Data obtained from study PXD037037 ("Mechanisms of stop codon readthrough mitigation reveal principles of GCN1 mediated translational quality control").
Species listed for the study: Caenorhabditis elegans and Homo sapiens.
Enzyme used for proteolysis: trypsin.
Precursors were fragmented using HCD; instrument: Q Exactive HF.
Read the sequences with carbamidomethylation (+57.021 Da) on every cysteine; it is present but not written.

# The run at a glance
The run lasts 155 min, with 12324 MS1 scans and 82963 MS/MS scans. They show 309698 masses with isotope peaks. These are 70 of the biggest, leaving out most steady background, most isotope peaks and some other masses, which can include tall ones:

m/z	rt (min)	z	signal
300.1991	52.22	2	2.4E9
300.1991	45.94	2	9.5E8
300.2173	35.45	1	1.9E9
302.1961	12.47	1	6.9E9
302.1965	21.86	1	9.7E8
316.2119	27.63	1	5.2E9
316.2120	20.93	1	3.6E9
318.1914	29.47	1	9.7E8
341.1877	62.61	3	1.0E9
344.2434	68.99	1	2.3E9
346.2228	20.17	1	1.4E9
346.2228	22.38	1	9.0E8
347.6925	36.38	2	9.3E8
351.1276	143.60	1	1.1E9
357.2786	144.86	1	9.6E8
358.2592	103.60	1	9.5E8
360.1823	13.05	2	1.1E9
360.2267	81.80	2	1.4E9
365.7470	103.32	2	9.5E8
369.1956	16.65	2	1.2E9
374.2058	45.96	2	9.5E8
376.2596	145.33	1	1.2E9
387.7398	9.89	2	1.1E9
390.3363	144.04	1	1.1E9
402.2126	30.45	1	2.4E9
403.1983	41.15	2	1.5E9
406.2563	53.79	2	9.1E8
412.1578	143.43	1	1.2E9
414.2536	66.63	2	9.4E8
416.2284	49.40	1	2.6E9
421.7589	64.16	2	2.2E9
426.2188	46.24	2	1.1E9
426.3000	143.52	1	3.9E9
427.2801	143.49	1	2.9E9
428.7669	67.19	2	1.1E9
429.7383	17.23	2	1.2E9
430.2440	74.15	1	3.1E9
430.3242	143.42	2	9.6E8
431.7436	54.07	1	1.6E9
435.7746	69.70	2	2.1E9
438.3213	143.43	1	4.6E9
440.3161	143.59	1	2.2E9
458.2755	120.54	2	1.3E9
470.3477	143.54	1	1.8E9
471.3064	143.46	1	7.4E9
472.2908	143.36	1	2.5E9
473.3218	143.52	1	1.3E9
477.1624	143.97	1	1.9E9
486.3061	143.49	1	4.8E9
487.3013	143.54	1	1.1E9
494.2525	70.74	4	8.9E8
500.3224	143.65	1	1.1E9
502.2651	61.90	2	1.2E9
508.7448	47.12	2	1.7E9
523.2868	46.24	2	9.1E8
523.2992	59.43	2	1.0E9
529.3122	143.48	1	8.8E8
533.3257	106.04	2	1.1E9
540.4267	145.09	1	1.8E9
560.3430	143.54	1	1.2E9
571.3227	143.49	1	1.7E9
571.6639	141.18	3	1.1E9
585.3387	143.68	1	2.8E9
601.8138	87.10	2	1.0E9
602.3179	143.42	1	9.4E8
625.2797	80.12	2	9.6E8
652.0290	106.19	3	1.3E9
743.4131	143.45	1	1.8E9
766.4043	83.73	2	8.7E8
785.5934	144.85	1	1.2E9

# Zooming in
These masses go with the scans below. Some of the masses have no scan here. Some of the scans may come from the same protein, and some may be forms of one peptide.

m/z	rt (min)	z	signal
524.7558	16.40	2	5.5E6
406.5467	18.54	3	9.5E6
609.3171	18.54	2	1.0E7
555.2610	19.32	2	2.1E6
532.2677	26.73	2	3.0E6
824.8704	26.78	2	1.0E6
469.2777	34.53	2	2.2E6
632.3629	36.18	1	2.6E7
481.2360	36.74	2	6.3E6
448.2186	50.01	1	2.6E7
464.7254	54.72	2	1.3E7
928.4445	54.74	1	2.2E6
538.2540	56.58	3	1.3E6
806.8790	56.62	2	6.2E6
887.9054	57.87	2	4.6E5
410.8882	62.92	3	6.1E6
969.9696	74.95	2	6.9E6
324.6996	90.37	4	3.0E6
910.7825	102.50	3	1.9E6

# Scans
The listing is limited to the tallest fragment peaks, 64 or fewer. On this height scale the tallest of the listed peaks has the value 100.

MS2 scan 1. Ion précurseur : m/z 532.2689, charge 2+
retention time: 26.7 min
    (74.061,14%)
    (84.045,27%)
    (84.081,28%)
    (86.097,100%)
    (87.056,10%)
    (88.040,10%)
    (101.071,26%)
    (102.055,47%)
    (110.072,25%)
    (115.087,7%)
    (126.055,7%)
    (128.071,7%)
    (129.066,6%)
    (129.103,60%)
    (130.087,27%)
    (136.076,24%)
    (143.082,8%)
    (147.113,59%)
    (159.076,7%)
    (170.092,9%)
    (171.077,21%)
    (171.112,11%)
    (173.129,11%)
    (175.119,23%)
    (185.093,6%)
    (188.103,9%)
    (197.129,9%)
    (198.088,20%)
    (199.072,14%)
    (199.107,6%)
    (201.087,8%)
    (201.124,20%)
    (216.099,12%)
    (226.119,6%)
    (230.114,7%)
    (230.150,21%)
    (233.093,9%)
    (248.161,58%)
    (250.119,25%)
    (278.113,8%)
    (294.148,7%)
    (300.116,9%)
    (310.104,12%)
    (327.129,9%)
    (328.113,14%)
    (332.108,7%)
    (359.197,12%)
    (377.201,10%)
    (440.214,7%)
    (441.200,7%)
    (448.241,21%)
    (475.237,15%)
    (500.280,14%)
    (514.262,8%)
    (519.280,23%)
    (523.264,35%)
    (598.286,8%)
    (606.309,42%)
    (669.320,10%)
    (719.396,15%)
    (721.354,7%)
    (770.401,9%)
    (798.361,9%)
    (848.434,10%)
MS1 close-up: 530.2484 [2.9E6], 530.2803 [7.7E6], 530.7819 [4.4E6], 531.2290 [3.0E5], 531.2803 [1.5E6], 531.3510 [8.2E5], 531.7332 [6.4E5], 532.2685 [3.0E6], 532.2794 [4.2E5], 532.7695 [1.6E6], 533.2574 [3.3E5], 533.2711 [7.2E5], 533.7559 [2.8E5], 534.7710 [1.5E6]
Proposed sequence: QSELSAAETK - 99%
Protein: Structural maintenance of chromosomes protein 4 (smc-4, Q20060)
Assigned peaks: imm. T (74.06); imm. E-H2O (84.05); imm. K-NH3 (84.08); imm. L/I (86.10); a1 (101.07); imm. E (102.06); internal AA-CO (115.09); y1-H2O (129.10); y1-NH3 (130.09); internal AA (143.08); y1 (147.11); internal SA (159.08); internal LS-CO (173.13); a2 (188.10); b2-H2O (198.09); b2-NH3 (199.07); internal AE (201.09); internal LS (201.12); b2 (216.10); internal SAA (230.11); y2-H2O (230.15); y2 (248.16); b3-H2O (327.13); b3-NH3 (328.11); y3-H2O (359.20); y3 (377.20); b4-H2O (440.21); b4-NH3 (441.20); y4 (448.24); y5 (519.28); parent-H2O²⁺ (523.26); b6-H2O (598.29); y6 (606.31); b7-H2O (669.32); y7 (719.40); b8-H2O (798.36); y8 (848.43)

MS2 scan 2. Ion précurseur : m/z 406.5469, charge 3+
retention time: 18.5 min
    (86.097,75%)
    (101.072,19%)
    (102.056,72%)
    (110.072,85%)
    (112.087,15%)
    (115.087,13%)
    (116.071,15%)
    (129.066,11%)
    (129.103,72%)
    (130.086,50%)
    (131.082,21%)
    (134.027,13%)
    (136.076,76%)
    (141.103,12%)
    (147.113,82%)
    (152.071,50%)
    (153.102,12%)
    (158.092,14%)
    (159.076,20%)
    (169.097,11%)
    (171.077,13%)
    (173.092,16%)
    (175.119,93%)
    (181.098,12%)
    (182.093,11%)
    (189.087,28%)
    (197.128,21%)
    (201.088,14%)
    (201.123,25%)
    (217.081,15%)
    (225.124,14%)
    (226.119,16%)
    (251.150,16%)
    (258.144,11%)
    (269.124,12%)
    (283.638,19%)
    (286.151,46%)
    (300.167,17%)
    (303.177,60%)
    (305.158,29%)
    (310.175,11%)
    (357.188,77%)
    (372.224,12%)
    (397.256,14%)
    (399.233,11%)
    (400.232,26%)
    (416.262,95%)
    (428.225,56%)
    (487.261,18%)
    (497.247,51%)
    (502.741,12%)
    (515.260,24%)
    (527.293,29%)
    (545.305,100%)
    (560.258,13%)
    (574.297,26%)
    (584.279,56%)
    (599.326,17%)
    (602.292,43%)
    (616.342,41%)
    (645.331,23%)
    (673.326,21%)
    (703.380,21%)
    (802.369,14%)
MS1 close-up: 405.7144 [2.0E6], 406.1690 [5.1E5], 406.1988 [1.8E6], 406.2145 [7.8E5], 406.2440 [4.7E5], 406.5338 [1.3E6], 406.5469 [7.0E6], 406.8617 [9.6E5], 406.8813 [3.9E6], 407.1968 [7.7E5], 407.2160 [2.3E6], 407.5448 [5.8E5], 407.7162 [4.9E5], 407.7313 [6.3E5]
Proposed sequence: RAEASSAELQR - 99%
Protein: ZZ-type domain-containing protein (sqst-1, Q22436)
Assigned peaks: imm. L/I (86.10); imm. Q (101.07); imm. E (102.06); imm. R-NH3 (112.09); internal AS-CO (131.08); y1-NH3 (158.09); internal AS (159.08); internal AE-CO (173.09); y1 (175.12); internal AE (201.09); y2-NH3 (286.15); y2 (303.18); b3 (357.19); y3-NH3 (399.23); a4 (400.23); y3 (416.26); b4 (428.23); a5 (487.26); b5-H2O (497.25); b5 (515.26); y4-H2O (527.29); y4 (545.31); a6 (574.30); b6-H2O (584.28); b6 (602.29); y5 (616.34); a7 (645.33); b7 (673.33); y6 (703.38); b8 (802.37)

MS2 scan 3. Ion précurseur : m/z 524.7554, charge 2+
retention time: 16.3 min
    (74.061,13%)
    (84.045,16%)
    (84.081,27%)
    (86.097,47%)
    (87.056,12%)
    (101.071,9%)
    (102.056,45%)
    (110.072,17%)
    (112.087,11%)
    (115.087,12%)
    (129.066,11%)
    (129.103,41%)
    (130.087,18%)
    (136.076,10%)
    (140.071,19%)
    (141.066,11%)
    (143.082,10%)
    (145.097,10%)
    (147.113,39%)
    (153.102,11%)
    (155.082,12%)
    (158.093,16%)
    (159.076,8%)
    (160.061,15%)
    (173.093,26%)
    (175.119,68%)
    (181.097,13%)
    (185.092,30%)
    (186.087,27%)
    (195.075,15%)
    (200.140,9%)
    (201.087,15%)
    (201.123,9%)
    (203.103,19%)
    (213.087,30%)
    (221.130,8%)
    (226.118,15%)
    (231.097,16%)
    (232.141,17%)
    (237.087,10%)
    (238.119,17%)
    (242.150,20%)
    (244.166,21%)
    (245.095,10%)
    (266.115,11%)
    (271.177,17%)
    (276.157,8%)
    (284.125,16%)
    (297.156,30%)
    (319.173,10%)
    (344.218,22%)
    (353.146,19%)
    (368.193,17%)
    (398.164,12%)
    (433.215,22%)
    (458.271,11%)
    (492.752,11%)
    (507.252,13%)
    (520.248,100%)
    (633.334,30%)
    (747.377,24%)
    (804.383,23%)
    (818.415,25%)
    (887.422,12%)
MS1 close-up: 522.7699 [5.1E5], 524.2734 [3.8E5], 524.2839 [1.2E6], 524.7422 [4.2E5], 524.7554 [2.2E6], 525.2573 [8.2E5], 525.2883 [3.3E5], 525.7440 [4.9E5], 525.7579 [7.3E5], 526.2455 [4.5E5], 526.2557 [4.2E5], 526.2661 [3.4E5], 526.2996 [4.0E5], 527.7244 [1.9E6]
Proposed sequence: ETANISNSGR - 99%
Protein: Structural maintenance of chromosomes protein 4 (smc-4, Q20060)
Assigned peaks: imm. T (74.06); imm. E-H2O (84.05); imm. L/I (86.10); imm. N (87.06); a1 (102.06); imm. R-NH3 (112.09); y1-NH3 (158.09); y1 (175.12); a2 (203.10); b2-H2O (213.09); b2 (231.10); y2 (232.14); b3-H2O (284.13); y3 (319.17); b4-H2O (398.16); y4 (433.22); y5 (520.25); y6 (633.33); y7 (747.38); y8 (818.42)

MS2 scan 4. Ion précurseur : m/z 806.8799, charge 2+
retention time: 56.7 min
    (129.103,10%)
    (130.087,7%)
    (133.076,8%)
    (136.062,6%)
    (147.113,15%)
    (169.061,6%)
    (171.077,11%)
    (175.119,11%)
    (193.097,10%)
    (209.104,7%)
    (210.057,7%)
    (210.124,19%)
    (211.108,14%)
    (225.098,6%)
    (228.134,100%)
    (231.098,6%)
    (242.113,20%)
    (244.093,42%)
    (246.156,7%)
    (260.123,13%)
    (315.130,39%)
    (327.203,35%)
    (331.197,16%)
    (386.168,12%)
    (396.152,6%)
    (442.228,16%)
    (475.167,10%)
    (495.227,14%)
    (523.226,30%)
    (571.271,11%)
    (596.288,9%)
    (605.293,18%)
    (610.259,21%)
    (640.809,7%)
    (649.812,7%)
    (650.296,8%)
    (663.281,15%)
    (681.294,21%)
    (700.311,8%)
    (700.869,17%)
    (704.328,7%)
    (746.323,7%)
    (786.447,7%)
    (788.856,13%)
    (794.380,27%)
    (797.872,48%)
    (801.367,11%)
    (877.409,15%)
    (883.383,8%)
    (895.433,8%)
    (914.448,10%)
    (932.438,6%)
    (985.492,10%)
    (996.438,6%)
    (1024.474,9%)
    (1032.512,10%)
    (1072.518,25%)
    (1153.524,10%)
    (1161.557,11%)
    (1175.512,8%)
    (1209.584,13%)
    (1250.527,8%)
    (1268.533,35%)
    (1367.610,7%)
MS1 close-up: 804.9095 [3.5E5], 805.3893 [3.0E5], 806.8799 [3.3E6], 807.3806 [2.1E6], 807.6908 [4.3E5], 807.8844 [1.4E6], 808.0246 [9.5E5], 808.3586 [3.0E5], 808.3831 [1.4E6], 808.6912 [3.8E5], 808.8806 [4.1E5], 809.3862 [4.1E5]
Proposed sequence: GQEHEMDGQLIEAR - 90%
Protein: Structural maintenance of chromosomes protein 4 (smc-4, Q20060)
Assigned peaks: b2-NH3 (169.06); y1 (175.12); y2 (246.16); b3 (315.13); y11-H2O²⁺ (640.81); y11²⁺ (649.81); y7 (786.45); parent-H2O²⁺ (797.87); y9 (1032.51); y10 (1161.56)

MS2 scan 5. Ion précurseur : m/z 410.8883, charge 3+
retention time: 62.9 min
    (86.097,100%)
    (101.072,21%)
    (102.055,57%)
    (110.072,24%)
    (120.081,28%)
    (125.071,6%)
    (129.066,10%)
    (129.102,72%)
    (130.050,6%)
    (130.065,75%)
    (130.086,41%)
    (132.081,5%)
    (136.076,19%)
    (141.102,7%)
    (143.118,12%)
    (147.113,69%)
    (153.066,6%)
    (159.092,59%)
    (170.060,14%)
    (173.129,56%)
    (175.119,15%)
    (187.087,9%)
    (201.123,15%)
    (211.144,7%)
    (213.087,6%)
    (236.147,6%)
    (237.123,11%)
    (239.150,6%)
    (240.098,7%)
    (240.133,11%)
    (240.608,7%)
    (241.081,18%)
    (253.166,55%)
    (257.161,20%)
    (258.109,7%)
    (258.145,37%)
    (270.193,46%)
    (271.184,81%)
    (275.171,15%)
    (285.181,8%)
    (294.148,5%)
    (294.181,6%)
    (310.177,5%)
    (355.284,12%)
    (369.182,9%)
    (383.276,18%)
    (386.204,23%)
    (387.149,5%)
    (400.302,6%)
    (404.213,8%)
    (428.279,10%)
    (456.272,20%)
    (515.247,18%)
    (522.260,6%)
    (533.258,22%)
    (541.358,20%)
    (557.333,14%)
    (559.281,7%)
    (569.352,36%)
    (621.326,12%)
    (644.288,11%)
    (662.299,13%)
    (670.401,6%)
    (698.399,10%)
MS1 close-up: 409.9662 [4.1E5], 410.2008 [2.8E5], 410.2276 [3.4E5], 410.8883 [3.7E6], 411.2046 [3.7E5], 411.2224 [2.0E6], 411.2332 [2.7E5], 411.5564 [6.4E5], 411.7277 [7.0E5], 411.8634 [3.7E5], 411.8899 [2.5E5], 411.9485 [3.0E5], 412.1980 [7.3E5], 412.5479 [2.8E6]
Proposed sequence: IRLWEEEQK - 50% or IRIWEEEQK - 50%
Protein: CSD domain-containing protein (cey-2, P91306)
Assigned peaks for the first candidate: imm. L/I (86.10); imm. Q (101.07); imm. E (102.06); y1-H2O (129.10); y1-NH3 (130.09); y1 (147.11); imm. W (159.09); internal EQ-H2O (240.10); b2-NH3 (253.17); y2-H2O (257.16); internal EQ (258.11); y2-NH3 (258.15); b2 (270.19); y2 (275.17); b4²⁺ (285.18); a3 (355.28); b3 (383.28); y3-H2O (386.20); internal EEQ (387.15); y3 (404.21); internal RLW (456.27); y4-H2O (515.25); y4 (533.26); a4 (541.36); y8²⁺ (559.28); b4 (569.35); y5-H2O (644.29); y5 (662.30); a5 (670.40); b5 (698.40)

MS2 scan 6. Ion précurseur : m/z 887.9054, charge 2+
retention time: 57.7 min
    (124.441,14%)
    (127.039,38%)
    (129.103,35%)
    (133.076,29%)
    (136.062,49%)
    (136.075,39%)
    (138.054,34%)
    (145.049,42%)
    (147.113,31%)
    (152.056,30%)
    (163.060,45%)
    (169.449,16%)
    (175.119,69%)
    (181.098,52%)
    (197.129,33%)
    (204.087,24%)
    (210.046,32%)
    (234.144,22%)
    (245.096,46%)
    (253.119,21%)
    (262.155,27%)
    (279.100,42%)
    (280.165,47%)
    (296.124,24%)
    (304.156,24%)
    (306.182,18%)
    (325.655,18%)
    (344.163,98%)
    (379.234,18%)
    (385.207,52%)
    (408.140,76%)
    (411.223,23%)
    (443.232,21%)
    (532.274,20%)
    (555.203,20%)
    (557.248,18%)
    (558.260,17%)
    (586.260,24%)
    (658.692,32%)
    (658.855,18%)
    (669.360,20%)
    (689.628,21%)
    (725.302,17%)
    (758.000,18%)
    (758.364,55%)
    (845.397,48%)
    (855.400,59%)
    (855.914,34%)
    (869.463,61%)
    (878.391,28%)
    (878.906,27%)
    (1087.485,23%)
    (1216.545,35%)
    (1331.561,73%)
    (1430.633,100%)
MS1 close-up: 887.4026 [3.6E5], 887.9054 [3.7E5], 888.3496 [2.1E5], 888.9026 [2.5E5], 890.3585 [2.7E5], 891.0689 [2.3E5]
Proposed sequence: M[+15.9949]PVVDENQSPEEVER isolated at M+1 - 90% or MP[+15.9949]VVDENQSPEEVER isolated at M+1 - 5%
Protein: Structural maintenance of chromosomes protein 4 (smc-4, Q20060)
Assigned peaks for the first candidate: y1 (175.12); b2-CH4SO (181.10); b2 (245.10); b3-CH4SO (280.17); y2 (304.16); b3 (344.16); b4-CH4SO (379.23); internal PVVD (411.22); b4 (443.23); y4 (532.27); b5 (558.26); y6 (758.36); y7 (845.40); parent-CH4SO²⁺ (855.40); parent-H2O²⁺ (878.39); parent-NH3²⁺ (878.91); y9 (1087.49); y10 (1216.55); y11 (1331.56); y12 (1430.63)

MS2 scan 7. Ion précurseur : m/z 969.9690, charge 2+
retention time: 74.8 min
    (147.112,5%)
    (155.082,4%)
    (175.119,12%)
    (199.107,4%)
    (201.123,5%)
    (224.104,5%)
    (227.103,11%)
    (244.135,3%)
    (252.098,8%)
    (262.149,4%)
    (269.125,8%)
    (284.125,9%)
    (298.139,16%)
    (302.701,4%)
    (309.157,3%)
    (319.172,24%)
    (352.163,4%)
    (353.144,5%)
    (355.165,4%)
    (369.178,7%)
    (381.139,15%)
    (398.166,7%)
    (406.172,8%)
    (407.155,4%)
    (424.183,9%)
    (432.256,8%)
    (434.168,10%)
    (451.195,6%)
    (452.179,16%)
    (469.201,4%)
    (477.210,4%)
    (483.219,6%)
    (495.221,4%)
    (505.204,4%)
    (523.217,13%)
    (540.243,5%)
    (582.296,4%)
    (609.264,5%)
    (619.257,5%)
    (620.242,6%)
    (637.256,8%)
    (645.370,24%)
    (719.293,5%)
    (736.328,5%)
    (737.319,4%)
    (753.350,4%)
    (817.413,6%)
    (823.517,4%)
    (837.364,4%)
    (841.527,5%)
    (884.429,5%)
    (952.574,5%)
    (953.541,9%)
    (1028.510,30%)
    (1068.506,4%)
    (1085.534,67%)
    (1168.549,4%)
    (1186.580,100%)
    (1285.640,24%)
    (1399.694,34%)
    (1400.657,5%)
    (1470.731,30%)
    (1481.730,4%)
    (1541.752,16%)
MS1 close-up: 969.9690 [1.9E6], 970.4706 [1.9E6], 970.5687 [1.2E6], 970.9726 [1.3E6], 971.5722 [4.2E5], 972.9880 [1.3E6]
Proposed sequence: NGPEAANVTGPNGDNVIGSR - 99%
Protein: CSD domain-containing protein (cey-2, P91306)
Assigned peaks: internal GP (155.08); y1 (175.12); internal PE-CO (199.11); internal VT (201.12); internal PE (227.10); b3-NH3 (252.10); y2 (262.15); b3 (269.13); internal GPE (284.13); internal PEA (298.14); y3 (319.17); internal PEAA (369.18); b4-NH3 (381.14); b4 (398.17); y4 (432.26); b5-H2O (451.20); b5-NH3 (452.18); b5 (469.20); internal PEAAN (483.22); b6-NH3 (523.22); b6 (540.24); b7-NH3 (637.26); y6 (645.37); b8-NH3 (736.33); b8 (753.35); y8 (817.41); b9-NH3 (837.36); y18²⁺ (884.43); y10 (1028.51); y11-NH3 (1068.51); y11 (1085.53); y12-H2O (1168.55); y12 (1186.58); y13 (1285.64); y14 (1399.69); y15 (1470.73); y16 (1541.75)

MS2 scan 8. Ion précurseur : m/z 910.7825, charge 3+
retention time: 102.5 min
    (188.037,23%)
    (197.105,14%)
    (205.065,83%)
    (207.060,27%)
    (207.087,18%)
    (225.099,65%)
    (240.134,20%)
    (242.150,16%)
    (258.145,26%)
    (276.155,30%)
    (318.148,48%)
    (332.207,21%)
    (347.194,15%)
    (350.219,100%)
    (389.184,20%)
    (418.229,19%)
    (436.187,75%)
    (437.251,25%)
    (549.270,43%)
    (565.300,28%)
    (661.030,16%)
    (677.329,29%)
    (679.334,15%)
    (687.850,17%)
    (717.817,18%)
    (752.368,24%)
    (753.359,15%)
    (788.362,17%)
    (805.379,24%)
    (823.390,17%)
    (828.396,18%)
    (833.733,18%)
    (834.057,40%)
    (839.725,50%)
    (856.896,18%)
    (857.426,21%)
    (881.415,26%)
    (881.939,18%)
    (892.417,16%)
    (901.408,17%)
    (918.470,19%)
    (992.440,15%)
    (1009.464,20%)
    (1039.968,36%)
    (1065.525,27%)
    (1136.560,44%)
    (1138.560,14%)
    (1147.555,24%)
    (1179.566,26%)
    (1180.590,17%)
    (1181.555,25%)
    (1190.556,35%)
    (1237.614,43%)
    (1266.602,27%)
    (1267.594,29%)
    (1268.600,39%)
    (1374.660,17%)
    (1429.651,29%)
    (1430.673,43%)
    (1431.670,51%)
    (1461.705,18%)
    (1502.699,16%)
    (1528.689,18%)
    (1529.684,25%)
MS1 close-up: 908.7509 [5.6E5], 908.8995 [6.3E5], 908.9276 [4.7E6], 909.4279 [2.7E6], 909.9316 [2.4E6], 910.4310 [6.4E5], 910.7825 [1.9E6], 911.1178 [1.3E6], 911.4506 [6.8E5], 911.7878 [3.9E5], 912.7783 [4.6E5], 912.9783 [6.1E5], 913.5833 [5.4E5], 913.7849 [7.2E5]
Proposed sequence: VIHSTIDSDATQSHTAFLQQLCEK isolated at M+1 - 99%
Protein: Dynein light chain roadblock (dyrb-1, Q22752)
Assigned peaks: internal HS-H2O (207.09); internal HS (225.10); internal LQ (242.15); y2-H2O (258.15); y2 (276.16); b3-H2O (332.21); b3 (350.22); y3 (436.19); b4 (437.25); y4 (549.27); y5 (677.33); y11-NH3²⁺ (679.33); y11²⁺ (687.85); y6-NH3 (788.36); y6 (805.38); y22³⁺ (839.73); y7 (918.47); y18²⁺ (1039.97); y8 (1065.53); y9 (1136.56); b21-H2O²⁺ (1138.56); b21²⁺ (1147.56); y21-H2O²⁺ (1181.56); y21²⁺ (1190.56); y10 (1237.61); b12 (1268.60); y11 (1374.66); y12 (1461.71)

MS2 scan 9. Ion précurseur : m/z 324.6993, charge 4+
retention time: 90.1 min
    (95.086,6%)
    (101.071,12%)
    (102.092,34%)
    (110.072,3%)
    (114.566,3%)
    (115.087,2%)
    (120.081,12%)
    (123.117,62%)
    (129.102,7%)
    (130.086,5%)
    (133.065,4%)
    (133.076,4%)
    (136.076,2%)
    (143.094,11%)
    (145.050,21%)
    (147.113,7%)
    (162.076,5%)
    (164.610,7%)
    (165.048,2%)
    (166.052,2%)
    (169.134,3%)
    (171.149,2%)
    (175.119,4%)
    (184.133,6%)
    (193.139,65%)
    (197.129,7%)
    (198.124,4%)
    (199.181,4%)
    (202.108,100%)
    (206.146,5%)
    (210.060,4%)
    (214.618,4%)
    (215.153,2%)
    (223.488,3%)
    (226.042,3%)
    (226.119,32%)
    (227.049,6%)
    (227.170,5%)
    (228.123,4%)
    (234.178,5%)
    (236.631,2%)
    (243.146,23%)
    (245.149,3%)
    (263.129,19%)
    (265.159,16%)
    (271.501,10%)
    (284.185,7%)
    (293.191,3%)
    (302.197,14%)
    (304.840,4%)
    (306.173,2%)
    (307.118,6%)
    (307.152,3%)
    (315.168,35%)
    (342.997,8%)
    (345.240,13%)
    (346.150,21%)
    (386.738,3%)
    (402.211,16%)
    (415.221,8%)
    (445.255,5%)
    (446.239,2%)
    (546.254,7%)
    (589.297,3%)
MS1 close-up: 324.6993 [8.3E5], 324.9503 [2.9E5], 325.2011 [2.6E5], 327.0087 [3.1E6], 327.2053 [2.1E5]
Proposed sequence: unassigned

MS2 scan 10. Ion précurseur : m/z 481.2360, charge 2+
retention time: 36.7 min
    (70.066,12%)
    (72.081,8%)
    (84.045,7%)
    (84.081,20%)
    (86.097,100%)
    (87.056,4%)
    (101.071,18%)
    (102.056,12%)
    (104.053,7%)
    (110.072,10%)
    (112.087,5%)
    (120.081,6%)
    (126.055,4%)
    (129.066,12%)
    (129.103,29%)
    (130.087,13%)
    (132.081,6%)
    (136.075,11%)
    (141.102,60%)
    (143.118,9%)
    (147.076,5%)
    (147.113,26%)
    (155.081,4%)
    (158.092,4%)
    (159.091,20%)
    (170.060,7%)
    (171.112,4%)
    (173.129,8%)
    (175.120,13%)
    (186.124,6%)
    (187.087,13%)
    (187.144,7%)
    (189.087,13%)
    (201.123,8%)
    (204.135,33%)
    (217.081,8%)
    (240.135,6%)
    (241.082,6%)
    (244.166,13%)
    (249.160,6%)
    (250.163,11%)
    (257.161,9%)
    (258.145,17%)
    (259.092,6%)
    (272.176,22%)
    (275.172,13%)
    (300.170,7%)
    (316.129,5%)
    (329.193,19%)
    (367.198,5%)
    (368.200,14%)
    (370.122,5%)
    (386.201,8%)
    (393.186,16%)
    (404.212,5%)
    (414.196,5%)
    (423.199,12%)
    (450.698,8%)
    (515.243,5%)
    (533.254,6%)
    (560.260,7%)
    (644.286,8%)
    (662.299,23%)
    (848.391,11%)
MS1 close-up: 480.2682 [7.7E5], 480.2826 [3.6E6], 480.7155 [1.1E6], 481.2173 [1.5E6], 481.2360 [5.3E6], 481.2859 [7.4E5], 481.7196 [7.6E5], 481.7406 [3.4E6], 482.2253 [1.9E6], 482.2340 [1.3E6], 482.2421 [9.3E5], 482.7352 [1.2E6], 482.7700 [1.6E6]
Proposed sequence: LWEEEQK - 50% or IWEEEQK - 50%
Protein: CSD domain-containing protein (cey-2, P91306)
Assigned peaks for the first candidate: imm. E-H2O (84.05); imm. K-NH3 (84.08); imm. L/I (86.10); imm. Q (101.07); imm. E (102.06); y1-H2O (129.10); y1-NH3 (130.09); y1 (147.11); imm. W (159.09); y2-H2O (257.16); y2-NH3 (258.15); a2 (272.18); y2 (275.17); b2 (300.17); y3-H2O (386.20); y3 (404.21); y4-H2O (515.24); y4 (533.25); y5-H2O (644.29); y5 (662.30)

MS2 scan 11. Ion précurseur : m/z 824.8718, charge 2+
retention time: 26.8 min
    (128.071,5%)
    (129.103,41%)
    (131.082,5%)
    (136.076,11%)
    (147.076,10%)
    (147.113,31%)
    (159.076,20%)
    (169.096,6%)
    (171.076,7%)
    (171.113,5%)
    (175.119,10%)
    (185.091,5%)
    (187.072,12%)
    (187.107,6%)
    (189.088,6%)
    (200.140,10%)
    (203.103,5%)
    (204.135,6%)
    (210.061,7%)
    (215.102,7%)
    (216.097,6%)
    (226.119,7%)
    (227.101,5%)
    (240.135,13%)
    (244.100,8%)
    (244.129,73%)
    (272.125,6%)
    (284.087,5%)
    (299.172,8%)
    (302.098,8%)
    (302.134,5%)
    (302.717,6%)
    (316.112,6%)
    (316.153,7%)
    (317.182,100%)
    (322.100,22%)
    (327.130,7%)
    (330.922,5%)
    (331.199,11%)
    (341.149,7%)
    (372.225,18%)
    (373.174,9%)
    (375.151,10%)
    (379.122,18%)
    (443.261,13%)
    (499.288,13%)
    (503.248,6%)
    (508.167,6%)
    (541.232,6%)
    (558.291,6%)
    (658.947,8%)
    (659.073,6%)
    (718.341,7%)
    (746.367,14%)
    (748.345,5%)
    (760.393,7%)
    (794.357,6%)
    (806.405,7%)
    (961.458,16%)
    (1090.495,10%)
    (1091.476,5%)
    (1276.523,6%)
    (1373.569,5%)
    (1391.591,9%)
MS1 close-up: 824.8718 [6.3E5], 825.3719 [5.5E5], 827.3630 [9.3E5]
Proposed sequence: ASVDGEESQSTDAKPQ - 99%
Protein: CSD domain-containing protein (cey-2, P91306)
Assigned peaks: a2 (131.08); y1 (147.08); b2 (159.08); y2-H2O (226.12); y2-NH3 (227.10); b3-H2O (240.14); y2 (244.13); internal VDG (272.13); internal DGE-H2O (284.09); internal DGE (302.10); internal SVD (302.13); internal GEE (316.11); y3 (372.23); b4 (373.17); internal STDA (375.15); y4 (443.26); y5 (558.29); y7 (746.37); y9 (961.46); y10 (1090.50); y13-H2O (1373.57); y13 (1391.59)

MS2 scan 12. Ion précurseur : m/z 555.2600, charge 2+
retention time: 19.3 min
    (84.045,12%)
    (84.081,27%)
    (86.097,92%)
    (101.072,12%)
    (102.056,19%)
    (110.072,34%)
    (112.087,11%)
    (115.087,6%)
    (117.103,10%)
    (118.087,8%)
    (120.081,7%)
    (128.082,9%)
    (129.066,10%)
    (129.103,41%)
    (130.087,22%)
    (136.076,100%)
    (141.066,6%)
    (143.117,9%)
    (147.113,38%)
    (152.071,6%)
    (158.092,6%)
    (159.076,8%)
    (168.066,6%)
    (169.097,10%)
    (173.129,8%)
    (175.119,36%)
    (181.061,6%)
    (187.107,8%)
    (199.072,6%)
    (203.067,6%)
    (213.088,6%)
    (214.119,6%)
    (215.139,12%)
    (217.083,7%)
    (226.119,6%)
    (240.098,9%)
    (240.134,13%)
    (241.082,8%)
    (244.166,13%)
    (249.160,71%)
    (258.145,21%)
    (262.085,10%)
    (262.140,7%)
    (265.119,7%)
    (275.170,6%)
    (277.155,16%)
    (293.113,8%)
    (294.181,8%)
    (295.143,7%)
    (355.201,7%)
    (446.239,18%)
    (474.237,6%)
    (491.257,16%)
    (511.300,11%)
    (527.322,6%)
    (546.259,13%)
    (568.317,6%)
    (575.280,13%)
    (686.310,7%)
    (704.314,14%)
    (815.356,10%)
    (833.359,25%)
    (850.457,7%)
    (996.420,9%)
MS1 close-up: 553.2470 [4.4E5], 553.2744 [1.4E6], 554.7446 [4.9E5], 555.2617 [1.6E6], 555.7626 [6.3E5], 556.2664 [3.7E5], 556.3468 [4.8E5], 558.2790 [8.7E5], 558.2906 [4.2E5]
Proposed sequence: LYEEEGNQK - 99%
Protein: Tetratricopeptide repeat protein 7 N-terminal domain-containing protein (ttc-7, H2KYB6)
Assigned peaks: imm. E-H2O (84.05); imm. K-NH3 (84.08); imm. L/I (86.10); imm. Q (101.07); imm. E (102.06); y1-H2O (129.10); y1-NH3 (130.09); imm. Y (136.08); y1 (147.11); a2 (249.16); y2-NH3 (258.15); internal YE-CO (265.12); y2 (275.17); b2 (277.16); internal YE (293.11); y4 (446.24); parent-H2O²⁺ (546.26); y5 (575.28); y6-H2O (686.31); y6 (704.31); y7-H2O (815.36); y7 (833.36); y8 (996.42)

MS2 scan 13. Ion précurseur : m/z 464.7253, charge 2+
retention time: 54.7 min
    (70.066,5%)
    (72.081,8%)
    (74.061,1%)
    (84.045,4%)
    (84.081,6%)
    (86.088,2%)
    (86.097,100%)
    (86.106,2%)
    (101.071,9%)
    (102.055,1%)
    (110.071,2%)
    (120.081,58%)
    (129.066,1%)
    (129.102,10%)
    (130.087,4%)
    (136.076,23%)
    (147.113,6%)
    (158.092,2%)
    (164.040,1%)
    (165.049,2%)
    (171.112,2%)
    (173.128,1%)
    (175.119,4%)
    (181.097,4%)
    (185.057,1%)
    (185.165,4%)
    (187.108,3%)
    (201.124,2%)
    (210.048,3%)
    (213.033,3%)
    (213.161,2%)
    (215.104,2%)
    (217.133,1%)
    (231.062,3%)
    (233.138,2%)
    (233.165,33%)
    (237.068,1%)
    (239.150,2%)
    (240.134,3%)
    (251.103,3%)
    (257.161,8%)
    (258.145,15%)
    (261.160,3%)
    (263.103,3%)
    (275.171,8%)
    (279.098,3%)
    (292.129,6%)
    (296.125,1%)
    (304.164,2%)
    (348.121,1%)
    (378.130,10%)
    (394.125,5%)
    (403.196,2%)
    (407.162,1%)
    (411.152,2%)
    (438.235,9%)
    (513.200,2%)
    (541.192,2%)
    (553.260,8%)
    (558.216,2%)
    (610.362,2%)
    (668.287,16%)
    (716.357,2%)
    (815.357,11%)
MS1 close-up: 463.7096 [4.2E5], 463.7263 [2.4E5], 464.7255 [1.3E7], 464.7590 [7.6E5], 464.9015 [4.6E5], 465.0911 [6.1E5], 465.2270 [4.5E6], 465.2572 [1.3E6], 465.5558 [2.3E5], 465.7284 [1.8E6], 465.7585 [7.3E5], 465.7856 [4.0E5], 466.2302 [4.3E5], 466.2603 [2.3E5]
Proposed sequence: LFDDYQK - 99%
Protein: Dolichyl-diphosphooligosaccharide--protein glycosyltransferase subunit dad-1 (dad-1, P52872)
Assigned peaks: imm. Q-NH3 (84.05); imm. K-NH3 (84.08); imm. L/I (86.10); imm. Q (101.07); imm. F (120.08); y1-H2O (129.10); y1-NH3 (130.09); imm. Y (136.08); y1 (147.11); internal DD (231.06); a2 (233.17); internal DY-CO (251.10); y2-H2O (257.16); y2-NH3 (258.15); b2 (261.16); internal FD (263.10); y2 (275.17); internal DY (279.10); internal YQ (292.13); internal FDD (378.13); internal DDY (394.13); y3 (438.24); internal FDDY (541.19); y4 (553.26); y5 (668.29); y6 (815.36)

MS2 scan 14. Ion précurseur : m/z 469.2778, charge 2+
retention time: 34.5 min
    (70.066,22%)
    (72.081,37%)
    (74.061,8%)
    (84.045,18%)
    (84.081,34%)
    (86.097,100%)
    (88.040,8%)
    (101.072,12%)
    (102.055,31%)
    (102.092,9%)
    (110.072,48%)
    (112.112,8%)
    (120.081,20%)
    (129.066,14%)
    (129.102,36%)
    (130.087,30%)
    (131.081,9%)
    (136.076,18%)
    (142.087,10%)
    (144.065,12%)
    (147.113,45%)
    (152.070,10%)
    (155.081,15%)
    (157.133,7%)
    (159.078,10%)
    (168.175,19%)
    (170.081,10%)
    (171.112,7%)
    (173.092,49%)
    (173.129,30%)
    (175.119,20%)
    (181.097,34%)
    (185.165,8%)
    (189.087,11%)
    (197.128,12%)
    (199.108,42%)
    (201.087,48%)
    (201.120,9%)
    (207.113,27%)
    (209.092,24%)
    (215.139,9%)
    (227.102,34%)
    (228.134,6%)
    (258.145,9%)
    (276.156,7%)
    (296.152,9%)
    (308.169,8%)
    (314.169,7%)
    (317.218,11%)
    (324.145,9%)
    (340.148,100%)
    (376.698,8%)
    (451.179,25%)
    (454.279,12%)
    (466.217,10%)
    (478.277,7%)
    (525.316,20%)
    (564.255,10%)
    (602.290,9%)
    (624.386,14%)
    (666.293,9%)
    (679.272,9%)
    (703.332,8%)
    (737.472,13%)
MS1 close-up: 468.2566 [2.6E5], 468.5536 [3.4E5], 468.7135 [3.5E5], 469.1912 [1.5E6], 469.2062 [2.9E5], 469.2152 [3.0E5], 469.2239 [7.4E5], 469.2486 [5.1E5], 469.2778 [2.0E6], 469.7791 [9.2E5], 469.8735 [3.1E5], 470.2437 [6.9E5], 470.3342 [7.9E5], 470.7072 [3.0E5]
Proposed sequence: AELVAHGIK - 99%
Protein: 30S ribosomal protein S15 (CELE_M02H5.8, A0A0K3AVS5)
Assigned peaks: imm. V (72.08); imm. E-H2O (84.05); imm. K-NH3 (84.08); imm. L/I (86.10); imm. E (102.06); imm. H (110.07); y1-H2O (129.10); y1-NH3 (130.09); y1 (147.11); a2 (173.09); b2 (201.09); b3 (314.17); y3 (317.22); y4 (454.28); y5 (525.32); y6 (624.39); y7 (737.47)

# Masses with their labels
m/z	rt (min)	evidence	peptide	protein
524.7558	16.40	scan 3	ETANISNSGR	smc-4
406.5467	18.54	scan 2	RAEASSAELQR	sqst-1
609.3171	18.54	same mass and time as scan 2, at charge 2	RAEASSAELQR	sqst-1
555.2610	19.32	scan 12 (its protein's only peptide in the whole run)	LYEEEGNQK	ttc-7 (rests on one peptide)
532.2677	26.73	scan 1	QSELSAAETK	smc-4
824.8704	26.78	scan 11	ASVDGEESQSTDAKPQ	cey-2
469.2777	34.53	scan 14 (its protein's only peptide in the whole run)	AELVAHGIK	30S ribosomal protein S15 (A0A0K3AVS5) (rests on one peptide)
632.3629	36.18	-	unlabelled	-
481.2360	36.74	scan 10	LWEEEQK (I or L uncertain)	cey-2
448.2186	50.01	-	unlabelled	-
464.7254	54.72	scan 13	LFDDYQK	dad-1
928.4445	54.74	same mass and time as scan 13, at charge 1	LFDDYQK	dad-1
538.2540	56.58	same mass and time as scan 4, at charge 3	GQEHEMDGQLIEAR	smc-4
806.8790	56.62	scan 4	GQEHEMDGQLIEAR	smc-4
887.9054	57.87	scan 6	M[+15.9949]PVVDENQSPEEVER isolated at M+1 (site uncertain)	smc-4
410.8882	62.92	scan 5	IRLWEEEQK (I or L uncertain)	cey-2
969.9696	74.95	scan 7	NGPEAANVTGPNGDNVIGSR	cey-2
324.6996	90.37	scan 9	unlabelled	-
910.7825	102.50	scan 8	VIHSTIDSDATQSHTAFLQQLCEK isolated at M+1	dyrb-1

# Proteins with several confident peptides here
- Scans 1, 3, 4 and 6: 4 peptides of Structural maintenance of chromosomes protein 4 (smc-4, Q20060). These scans cover residues 808-821, 936-945, 1009-1018 and 1082-1096 of its 1549 residues.
- Scans 5, 7, 10 and 11: 4 peptides of CSD domain-containing protein (cey-2, P91306). These scans cover residues 49-57, 126-145 and 162-177 of its 267 residues.